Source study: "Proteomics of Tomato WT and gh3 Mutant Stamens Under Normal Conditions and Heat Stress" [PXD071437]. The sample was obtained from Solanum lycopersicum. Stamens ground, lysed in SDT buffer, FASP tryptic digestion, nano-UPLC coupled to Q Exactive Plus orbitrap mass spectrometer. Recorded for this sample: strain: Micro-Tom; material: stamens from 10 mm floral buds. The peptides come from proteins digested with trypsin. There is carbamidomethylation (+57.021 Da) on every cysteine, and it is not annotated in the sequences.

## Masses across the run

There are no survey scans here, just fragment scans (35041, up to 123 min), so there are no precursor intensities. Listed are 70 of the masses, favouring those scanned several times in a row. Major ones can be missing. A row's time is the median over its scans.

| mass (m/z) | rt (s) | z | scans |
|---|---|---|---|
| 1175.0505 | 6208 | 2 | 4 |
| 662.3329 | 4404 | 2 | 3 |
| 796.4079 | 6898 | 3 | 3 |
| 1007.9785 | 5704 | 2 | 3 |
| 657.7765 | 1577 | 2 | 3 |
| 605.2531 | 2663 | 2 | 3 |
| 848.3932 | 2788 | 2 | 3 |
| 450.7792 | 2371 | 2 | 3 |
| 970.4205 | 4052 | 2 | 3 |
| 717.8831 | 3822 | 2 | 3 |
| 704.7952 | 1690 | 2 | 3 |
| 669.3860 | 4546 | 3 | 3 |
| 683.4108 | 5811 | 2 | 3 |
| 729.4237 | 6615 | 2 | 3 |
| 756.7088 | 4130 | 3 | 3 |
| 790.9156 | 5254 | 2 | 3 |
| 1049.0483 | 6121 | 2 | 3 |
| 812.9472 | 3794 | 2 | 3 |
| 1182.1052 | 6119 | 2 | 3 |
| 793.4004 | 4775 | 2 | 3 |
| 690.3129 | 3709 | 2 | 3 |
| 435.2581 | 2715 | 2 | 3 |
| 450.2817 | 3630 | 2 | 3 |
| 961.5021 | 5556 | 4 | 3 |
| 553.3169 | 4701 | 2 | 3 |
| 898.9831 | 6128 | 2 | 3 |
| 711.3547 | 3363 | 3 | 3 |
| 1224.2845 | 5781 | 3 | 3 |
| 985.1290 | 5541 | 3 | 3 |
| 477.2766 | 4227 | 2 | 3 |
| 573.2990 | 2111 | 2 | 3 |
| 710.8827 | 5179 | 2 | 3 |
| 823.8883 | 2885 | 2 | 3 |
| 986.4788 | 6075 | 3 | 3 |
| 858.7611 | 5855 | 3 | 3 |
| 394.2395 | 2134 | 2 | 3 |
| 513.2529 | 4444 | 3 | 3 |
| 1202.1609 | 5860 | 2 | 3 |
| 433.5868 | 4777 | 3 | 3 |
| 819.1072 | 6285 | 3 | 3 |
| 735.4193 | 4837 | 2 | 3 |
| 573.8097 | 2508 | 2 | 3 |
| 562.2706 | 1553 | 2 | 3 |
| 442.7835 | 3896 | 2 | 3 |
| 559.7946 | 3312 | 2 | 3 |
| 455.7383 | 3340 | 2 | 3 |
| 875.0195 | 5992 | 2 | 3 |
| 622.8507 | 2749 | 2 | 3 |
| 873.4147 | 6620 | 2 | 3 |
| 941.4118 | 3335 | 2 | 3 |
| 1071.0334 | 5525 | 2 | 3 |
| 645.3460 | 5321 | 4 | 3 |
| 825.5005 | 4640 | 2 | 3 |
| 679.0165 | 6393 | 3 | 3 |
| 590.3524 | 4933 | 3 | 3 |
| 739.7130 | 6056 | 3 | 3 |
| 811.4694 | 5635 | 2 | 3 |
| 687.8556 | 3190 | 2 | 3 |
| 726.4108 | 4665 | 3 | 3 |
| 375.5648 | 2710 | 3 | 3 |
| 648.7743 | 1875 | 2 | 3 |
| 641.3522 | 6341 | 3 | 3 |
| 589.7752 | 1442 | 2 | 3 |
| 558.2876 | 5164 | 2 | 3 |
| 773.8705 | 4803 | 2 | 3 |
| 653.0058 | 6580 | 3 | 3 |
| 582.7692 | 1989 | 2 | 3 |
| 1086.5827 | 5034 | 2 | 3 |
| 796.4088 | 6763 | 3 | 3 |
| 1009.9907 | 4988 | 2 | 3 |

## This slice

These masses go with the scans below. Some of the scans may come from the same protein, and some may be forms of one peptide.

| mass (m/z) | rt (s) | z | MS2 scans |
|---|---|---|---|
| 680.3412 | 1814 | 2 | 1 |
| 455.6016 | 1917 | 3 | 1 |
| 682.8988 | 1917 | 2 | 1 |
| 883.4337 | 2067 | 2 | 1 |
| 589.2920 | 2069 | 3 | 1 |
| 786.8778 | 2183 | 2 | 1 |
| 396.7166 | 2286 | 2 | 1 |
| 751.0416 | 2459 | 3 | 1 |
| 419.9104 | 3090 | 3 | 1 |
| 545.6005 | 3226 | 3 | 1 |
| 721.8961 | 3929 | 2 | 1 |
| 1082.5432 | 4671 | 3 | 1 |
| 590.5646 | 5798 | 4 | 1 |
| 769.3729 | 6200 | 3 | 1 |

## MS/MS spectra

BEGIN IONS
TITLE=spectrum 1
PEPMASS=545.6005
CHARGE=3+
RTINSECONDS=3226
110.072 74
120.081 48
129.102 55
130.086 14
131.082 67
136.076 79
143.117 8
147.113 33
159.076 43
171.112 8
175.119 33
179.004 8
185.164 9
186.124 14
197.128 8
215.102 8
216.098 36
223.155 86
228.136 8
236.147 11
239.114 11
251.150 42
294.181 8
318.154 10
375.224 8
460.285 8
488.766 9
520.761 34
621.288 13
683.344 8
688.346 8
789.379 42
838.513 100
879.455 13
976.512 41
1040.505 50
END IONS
Proposed peptide: SATPTHPPYFEM[+15.9949]IK, probability 0.90
Peak annotations: 147.113: y1 +K, 683.344: y5, 1040.505: y8 +PPY, 520.761: y8++, 688.346: y11++ +PTH, 159.076: b2 +SA, 789.379: b8, 129.102: y1-H2O, 130.086: y1-NH3, 879.455: y7-CH4SO, 976.512: y8-CH4SO, 131.082: a2, 239.114: internal TH, 110.072: Imm-H, 120.081: Imm-F, 136.076: Imm-Y

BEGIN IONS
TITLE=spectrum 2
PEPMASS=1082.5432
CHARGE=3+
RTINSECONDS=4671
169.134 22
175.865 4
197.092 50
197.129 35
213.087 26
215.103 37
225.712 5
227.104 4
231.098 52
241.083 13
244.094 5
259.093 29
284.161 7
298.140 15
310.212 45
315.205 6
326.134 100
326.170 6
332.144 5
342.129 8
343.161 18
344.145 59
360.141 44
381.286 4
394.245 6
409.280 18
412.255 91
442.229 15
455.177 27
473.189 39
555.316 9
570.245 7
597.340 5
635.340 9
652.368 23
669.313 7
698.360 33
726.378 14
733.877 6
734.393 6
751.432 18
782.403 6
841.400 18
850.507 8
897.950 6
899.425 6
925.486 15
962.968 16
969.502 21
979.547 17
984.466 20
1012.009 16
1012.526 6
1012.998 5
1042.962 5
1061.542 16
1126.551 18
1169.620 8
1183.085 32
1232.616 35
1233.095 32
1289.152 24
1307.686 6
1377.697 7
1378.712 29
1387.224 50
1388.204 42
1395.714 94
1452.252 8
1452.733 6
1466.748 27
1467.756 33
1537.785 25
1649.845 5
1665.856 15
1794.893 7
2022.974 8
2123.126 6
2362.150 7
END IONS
Proposed peptide: [+42.0106]-ATEEPVIVNEVVEEQAAPETVKDEANPPAK, probability 0.99
Peak annotations: 315.205: y3 +PAK, 412.255: y4 +P, 597.340: y6 +AN, 726.378: y7 +E, 841.400: y8 +D, 969.502: y9 +K, 1169.620: y11 +TV, 1395.714: y13 +PE, 698.360: y13++, 1466.748: y14 +A, 733.877: y14++, 1537.785: y15 +A, 1665.856: y16 +Q, 1794.893: y17 +E, 897.950: y17++, 2022.974: y19 +VE, 1012.009: y19++, 1061.542: y20++ +V, 1183.085: y22++ +NE, 1232.616: y23++ +V, 1289.152: y24++ +I, 1387.224: y26++ +PV, 215.103: b2 +[+42.0106]-AT, 344.145: b3 +E, 473.189: b4 +E, 570.245: b5 +P, 669.313: b6 +V, 782.403: b7 +I, 394.245: y4-H2O, 1377.697: y13-H2O, 1378.712: y13-NH3, 197.092: b2-H2O, 326.134: b3-H2O, 455.177: b4-H2O, 169.134: internal PV-CO, 197.129: internal PV, 213.087: internal TE-H2O, 227.104: internal EP, 231.098: internal TE, 241.083: internal EE-H2O, 244.094: internal NE, 259.093: internal EE, 298.140: internal APE, 310.212: internal PVI, 326.170: internal EPV, 342.129: internal TEE-H2O, 343.161: internal VNE, 360.141: internal TEE, 409.280: internal PVIV, 442.229: internal VNEV, 555.316: internal PETVK, 652.368: internal PVIVNE, 1467.756: y14 iso1

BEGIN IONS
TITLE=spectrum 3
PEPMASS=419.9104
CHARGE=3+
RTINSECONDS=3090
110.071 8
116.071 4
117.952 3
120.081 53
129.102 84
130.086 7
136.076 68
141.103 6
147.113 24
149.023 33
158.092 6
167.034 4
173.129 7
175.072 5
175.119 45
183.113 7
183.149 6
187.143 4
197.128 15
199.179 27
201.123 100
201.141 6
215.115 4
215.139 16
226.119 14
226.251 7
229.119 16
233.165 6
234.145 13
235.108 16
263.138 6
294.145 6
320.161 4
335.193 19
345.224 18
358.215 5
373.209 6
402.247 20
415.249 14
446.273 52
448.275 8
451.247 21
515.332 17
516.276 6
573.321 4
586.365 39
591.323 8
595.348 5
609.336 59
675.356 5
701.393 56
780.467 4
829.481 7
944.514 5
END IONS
Proposed peptide: ILSDKDALNLR, probability 0.99
Peak annotations: 175.119: y1 +R, 402.247: y3 +NL, 515.332: y4 +L, 586.365: y5 +A, 701.393: y6 +D, 829.481: y7 +K, 415.249: y7++, 944.514: y8 +D, 516.276: y9++ +S, 158.092: y1-NH3, 199.179: a2

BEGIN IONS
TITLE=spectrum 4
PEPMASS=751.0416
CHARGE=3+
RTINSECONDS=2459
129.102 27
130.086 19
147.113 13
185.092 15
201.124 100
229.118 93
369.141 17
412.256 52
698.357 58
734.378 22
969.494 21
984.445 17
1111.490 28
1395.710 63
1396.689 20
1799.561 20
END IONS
Against scan 2, this peptide measures about 994.50 Da lighter. Recurring here: scan 2's y4, y9, y13 and y13++.
Proposed peptide: EVVEEQAAPETVKDEANPPAK, probability 0.90
Peak annotations: 147.113: y1 +K, 412.256: y4 +PPA, 969.494: y9, 1395.710: y13, 698.357: y13++, 229.118: b2 +EV, 129.102: y1-H2O, 130.086: y1-NH3, 201.124: a2

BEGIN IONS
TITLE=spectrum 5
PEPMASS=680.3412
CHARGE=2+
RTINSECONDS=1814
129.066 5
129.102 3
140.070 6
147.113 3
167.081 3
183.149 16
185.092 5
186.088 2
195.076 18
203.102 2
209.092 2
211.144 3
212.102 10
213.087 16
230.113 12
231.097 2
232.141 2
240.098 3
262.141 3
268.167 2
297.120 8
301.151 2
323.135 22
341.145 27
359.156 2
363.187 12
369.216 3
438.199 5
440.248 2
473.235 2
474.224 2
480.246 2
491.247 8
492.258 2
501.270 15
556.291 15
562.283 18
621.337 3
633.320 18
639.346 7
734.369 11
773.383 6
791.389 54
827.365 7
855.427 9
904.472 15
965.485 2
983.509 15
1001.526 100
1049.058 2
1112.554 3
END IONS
Proposed peptide: ETQPLGTAAQTDK, probability 0.99
Peak annotations: 147.113: y1 +K, 262.141: y2 +D, 363.187: y3 +T, 491.247: y4 +Q, 562.283: y5 +A, 633.320: y6 +A, 734.369: y7 +T, 791.389: y8 +G, 904.472: y9 +L, 1001.526: y10 +P, 501.270: y10++, 231.097: b2 +ET, 359.156: b3 +Q, 129.102: y1-H2O, 473.235: y4-H2O, 474.224: y4-NH3, 773.383: y8-H2O, 983.509: y10-H2O, 492.258: y10-H2O++, 1112.554: y11-NH3, 556.291: y11-H2O++, 213.087: b2-H2O, 341.145: b3-H2O, 438.199: b4-H2O, 203.102: a2, 183.149: internal PL-CO, 211.144: internal PL, 212.102: internal TQ-H2O, 230.113: internal TQ, 268.167: internal PLG, 301.151: internal AQT, 369.216: internal PLGT, 440.248: internal TQPL

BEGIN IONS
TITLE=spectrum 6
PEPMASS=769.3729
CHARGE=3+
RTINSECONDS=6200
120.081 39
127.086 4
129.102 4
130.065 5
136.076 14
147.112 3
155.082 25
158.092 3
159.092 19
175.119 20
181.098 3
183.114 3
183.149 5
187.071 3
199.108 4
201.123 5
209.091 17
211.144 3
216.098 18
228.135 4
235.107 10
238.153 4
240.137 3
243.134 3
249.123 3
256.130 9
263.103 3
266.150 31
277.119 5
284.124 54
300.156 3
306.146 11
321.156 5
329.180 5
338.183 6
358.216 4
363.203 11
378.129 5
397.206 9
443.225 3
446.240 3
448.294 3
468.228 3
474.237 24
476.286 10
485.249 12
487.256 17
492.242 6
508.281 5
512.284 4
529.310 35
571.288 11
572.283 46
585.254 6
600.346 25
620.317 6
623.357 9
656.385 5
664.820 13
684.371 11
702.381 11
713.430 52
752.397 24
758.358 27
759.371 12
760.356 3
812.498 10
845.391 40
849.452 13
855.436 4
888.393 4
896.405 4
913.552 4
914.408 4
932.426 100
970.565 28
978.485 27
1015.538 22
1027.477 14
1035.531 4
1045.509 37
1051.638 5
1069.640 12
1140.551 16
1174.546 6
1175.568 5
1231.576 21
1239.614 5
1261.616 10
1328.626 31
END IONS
Proposed peptide: EPPPAPLFEPGELSSWSFYR, probability 0.99
Peak annotations: 175.119: y1 +R, 338.183: y2 +Y, 485.249: y3 +F, 572.283: y4 +S, 758.358: y5 +W, 845.391: y6 +S, 932.426: y7 +S, 1045.509: y8 +L, 1174.546: y9 +E, 1231.576: y10 +G, 1328.626: y11 +P, 664.820: y11++, 492.242: b5, 702.381: b7 +PL, 849.452: b8 +F, 978.485: b9 +E, 1261.616: b12 +PGE, 158.092: y1-NH3, 321.156: y2-NH3, 468.228: y3-NH3, 914.408: y7-H2O, 209.091: b2-H2O, 306.146: b3-H2O, 474.237: b5-H2O, 571.288: b6-H2O, 684.371: b7-H2O, 199.108: a2, 127.086: internal PG-CO, 155.082: internal PG, 183.114: internal LS-H2O, 183.149: internal PL-CO, 187.071: internal GE, 201.123: internal LS, 211.144: internal PL, 235.107: internal SF, 243.134: internal EL, 249.123: internal FE-CO, 266.150: internal PPA, 277.119: internal FE, 284.124: internal EPG, 300.156: internal GEL, 363.203: internal PPPA, 397.206: internal PGEL, 476.286: internal PPAPL, 487.256: internal PLFE, 623.357: internal PPAPLF, 120.081: Imm-F, 136.076: Imm-Y, 159.092: Imm-W
Another precursor seems to contribute: TNLNPSEVGDIVVGTVLAPGSIR/3 at m/z 770.09, with 216.098: b2, 329.180: b3, 443.225: b4, 529.310: y5, 600.346: y6, 713.430: y7, 812.498: y8, 913.552: y9, 970.565: y10, 1069.640: y11, 1140.551: b11, 1239.614: b12

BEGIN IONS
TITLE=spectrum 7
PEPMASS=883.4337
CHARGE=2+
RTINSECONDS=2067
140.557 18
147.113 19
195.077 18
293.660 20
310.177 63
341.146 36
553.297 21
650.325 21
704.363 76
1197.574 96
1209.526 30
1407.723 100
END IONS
Against scan 5, the neutral mass is about 406.19 Da heavier. Shared peaks include scan 5's y1. Shifted by that mass, divided by the ion's charge: scan 5's y8 to 1197.574 (y11 here), y10 to 1407.723 (y13 here), y10++ to 704.363 (y13++ here).
Proposed peptide: ETQPLGTAAQTDKDYK, probability 0.90
Peak annotations: 147.113: y1 +K, 310.177: y2 +Y, 553.297: y4 +KD, 1197.574: y11, 1407.723: y13 +PL, 704.363: y13++, 341.146: b3-H2O

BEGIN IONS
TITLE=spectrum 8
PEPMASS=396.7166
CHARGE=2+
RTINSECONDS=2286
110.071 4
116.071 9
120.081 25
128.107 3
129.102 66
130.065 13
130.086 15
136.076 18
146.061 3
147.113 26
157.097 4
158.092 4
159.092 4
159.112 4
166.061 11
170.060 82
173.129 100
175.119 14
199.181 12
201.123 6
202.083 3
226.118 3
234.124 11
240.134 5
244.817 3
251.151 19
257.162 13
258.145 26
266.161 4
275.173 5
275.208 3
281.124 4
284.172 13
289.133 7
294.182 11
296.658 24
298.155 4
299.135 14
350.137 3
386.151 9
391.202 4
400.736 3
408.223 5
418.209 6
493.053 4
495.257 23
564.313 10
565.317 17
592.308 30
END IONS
Proposed peptide: SLPSNFK, probability 0.85
Peak annotations: 147.113: y1 +K, 294.182: y2 +F, 408.223: y3 +N, 495.257: y4 +S, 592.308: y5 +P, 296.658: y5++, 201.123: b2 +SL, 129.102: y1-H2O, 130.086: y1-NH3, 391.202: y3-NH3, 173.129: a2, 281.124: internal PSN-H2O, 299.135: internal PSN, 120.081: Imm-F

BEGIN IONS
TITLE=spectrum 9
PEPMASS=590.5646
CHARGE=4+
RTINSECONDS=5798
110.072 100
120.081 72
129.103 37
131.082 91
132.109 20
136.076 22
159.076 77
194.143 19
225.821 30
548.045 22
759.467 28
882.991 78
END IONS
Proposed peptide: SATPTHPPYFEMIKDAIVTLK, probability 0.60
Peak annotations: 759.467: y7, 882.991: y15++, 159.076: b2 +SA, 129.103: y1-H2O, 131.082: a2, 110.072: Imm-H, 120.081: Imm-F, 136.076: Imm-Y

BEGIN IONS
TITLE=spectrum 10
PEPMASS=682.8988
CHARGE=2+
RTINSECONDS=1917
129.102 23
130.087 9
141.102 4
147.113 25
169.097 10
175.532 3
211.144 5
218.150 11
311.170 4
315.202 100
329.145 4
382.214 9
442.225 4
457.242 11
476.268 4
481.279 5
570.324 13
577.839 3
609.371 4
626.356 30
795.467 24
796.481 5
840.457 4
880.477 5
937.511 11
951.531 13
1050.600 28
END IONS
Proposed peptide: LPSGSKPAAAAVPAK, probability 0.99
Peak annotations: 147.113: y1 +K, 218.150: y2 +A, 315.202: y3 +P, 795.467: y9, 577.839: y13++, 626.356: y14++ +P, 211.144: b2 +LP, 442.225: b5 +SGS, 570.324: b6 +K, 880.477: b10, 951.531: b11 +A, 476.268: b11++, 1050.600: b12 +V, 129.102: y1-H2O, 130.087: y1-NH3, 141.102: internal PA-CO, 169.097: internal PA, 311.170: internal PAAA, 329.145: internal PSGS, 457.242: internal PSGSK, 481.279: internal PAAAAV

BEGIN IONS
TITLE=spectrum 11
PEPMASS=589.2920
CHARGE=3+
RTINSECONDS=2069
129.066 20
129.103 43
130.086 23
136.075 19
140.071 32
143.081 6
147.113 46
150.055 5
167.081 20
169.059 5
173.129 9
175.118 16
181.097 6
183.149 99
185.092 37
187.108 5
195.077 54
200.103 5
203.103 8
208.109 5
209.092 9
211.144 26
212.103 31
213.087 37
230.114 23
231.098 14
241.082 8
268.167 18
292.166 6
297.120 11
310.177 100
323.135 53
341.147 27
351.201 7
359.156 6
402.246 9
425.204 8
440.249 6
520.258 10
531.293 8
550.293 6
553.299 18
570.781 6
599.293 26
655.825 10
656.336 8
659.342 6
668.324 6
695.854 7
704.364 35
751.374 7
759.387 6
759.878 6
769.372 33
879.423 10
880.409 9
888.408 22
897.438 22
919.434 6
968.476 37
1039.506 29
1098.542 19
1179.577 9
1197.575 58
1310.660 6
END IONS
Same neutral mass as scan 7, in a different charge state and at about the same time. The peaks in common include scan 7's y1, y2, y4, y11 and y13++.
Proposed peptide: ETQPLGTAAQTDKDYK, probability 0.99
Peak annotations: 147.113: y1 +K, 310.177: y2 +Y, 425.204: y3 +D, 553.299: y4 +K, 668.324: y5 +D, 769.372: y6 +T, 897.438: y7 +Q, 968.476: y8 +A, 1039.506: y9 +A, 520.258: y9++, 570.781: y10++ +T, 1197.575: y11 +G, 599.293: y11++, 1310.660: y12 +L, 704.364: y13++ +P, 231.098: b2 +ET, 359.156: b3 +Q, 1098.542: b11, 129.103: y1-H2O, 130.086: y1-NH3, 292.166: y2-H2O, 879.423: y7-H2O, 880.409: y7-NH3, 759.387: y14-H2O++, 759.878: y14-NH3++, 213.087: b2-H2O, 341.147: b3-H2O, 203.103: a2, 143.081: internal AA, 183.149: internal PL-CO, 200.103: internal AQ, 211.144: internal PL, 212.103: internal TQ-H2O, 230.114: internal TQ, 268.167: internal PLG, 440.249: internal TQPL, 136.075: Imm-Y

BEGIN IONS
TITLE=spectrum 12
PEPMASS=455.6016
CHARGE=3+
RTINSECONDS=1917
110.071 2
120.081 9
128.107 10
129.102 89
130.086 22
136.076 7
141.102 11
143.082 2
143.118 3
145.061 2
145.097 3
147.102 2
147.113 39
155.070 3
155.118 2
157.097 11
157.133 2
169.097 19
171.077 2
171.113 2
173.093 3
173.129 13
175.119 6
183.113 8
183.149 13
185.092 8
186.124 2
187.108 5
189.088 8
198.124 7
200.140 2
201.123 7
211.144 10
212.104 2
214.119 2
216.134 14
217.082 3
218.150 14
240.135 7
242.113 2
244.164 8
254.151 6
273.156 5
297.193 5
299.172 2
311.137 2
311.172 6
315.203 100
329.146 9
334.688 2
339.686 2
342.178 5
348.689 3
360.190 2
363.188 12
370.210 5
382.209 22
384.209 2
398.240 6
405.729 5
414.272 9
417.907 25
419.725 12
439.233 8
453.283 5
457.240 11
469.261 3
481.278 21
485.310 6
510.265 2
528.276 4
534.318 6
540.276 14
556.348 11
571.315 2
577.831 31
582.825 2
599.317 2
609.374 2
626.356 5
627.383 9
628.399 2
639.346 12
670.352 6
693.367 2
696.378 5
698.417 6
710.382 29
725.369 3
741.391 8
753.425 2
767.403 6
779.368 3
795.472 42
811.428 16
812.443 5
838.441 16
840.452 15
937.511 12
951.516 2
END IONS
The same neutral mass as scan 10, in a different charge state and at about the same time. Recurring here: that scan's b2, y1, y2, y3, y9, y13++ and y14++.
Proposed peptide: LPSGSKPAAAAVPAK, probability 0.99
Peak annotations: 147.113: y1 +K, 218.150: y2 +A, 315.203: y3 +P, 414.272: y4 +V, 485.310: y5 +A, 556.348: y6 +A, 627.383: y7 +A, 698.417: y8 +A, 795.472: y9 +P, 398.240: y9++, 534.318: y12++ +GSK, 577.831: y13++ +S, 626.356: y14++ +P, 417.907: y14+++, 211.144: b2 +LP, 129.102: y1-H2O, 130.086: y1-NH3, 200.140: y2-H2O, 201.123: y2-NH3, 297.193: y3-H2O, 183.149: a2, 214.119: internal AAA, 240.135: internal PAA, 242.113: internal PSG, 273.156: internal GSK, 311.172: internal PAAA, 329.146: internal PSGS, 360.190: internal SGSK, 370.210: internal GSKP, 382.209: internal PAAAA, 457.240: internal PSGSK, 481.278: internal PAAAAV

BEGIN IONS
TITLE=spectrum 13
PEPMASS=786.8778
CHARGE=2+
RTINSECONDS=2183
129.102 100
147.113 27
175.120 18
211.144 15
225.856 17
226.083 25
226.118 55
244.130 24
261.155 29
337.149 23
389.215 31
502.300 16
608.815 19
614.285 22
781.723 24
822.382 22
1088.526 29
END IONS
Proposed peptide: [+42.0106]-AENKEEDVNLGANK, probability 0.99
Peak annotations: 147.113: y1 +K, 261.155: y2 +N, 389.215: y4 +GA, 502.300: y5 +L, 1088.526: y10, 608.815: y11++ +K, 614.285: b5, 129.102: y1-H2O, 244.130: y2-NH3

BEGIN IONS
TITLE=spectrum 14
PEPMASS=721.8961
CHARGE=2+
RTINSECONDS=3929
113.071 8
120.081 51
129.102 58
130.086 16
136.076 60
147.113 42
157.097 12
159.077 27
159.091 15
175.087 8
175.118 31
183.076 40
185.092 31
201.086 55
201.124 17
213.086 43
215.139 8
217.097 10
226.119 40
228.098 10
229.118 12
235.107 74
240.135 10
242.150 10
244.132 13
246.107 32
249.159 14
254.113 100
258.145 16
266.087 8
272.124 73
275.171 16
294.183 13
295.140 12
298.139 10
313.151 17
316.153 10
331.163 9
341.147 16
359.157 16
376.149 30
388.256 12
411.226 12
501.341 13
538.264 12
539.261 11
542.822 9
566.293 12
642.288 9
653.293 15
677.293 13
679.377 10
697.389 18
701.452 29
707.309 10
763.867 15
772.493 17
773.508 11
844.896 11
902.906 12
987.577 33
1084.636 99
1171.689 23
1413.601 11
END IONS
Proposed peptide: [+42.0106]-ASASPSQASLLLQK, probability 0.99
Peak annotations: 147.113: y1 +K, 275.171: y2 +Q, 388.256: y3 +L, 501.341: y4 +L, 701.452: y6 +SL, 772.493: y7 +A, 987.577: y9 +SQ, 1084.636: y10 +P, 542.822: y10++, 201.086: b2 +[+42.0106]-AS, 272.124: b3 +A, 359.157: b4 +S, 129.102: y1-H2O, 130.086: y1-NH3, 258.145: y2-NH3, 183.076: b2-H2O, 254.113: b3-H2O, 341.147: b4-H2O, 653.293: b7-H2O, 244.132: a3, 331.163: a4, 157.097: internal SP-CO, 159.077: internal SA, 185.092: internal SP, 201.124: internal SL, 228.098: internal SAS-H2O, 242.150: internal LQ, 246.107: internal SAS, 295.140: internal PSQ-H2O, 313.151: internal PSQ

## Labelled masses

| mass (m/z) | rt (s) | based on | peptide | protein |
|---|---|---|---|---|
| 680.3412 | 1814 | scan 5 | ETQPLGTAAQTDK | Probable aquaporin PIP-type pTOM75 (Q08451) |
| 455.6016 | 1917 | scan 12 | LPSGSKPAAAAVPAK | Histone H1 (P37218) |
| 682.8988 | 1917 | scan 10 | LPSGSKPAAAAVPAK | Histone H1 (P37218) |
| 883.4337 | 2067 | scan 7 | ETQPLGTAAQTDKDYK | Probable aquaporin PIP-type pTOM75 (Q08451) |
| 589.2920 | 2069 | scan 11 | ETQPLGTAAQTDKDYK | Probable aquaporin PIP-type pTOM75 (Q08451) |
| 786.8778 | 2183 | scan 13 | [+42.0106]-AENKEEDVNLGANK | a variant or close relative of Probable aquaporin PIP-type pTOM75 (Q08451) |
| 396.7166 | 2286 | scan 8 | SLPSNFK | Histone H1 (P37218) |
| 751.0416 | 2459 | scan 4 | EVVEEQAAPETVKDEANPPAK | Histone H1 (P37218) |
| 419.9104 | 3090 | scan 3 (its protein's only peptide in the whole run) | ILSDKDALNLR | Aminotransferase class V domain-containing protein (A0A3Q7EGW4) (rests on one peptide) |
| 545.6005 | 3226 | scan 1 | SATPTHPPYFEM[+15.9949]IK | Histone H1 (P37218) |
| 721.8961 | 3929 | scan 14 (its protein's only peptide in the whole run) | [+42.0106]-ASASPSQASLLLQK | E2 ubiquitin-conjugating enzyme (A0A1S6KM54) (rests on one peptide) |
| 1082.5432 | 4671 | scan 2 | [+42.0106]-ATEEPVIVNEVVEEQAAPETVKDEANPPAK | Histone H1 (P37218) |
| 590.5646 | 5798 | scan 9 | SATPTHPPYFEMIKDAIVTLK (uncertain) | Histone H1 (P37218), if the peptide is right |
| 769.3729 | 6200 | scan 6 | EPPPAPLFEPGELSSWSFYR | Probable aquaporin PIP-type pTOM75 (Q08451) |

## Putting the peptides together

- Scans 1, 2, 4, 8, 10 and 12: 5 peptides of Histone H1 (P37218). These scans cover residues 2-31, 51-64, 91-97 and 122-136 of its 287 residues. Scan 9 may belong here too.
- Scans 5, 6, 7, 11 and 13: 4 peptides of Probable aquaporin PIP-type pTOM75 (Q08451) or of its close relatives.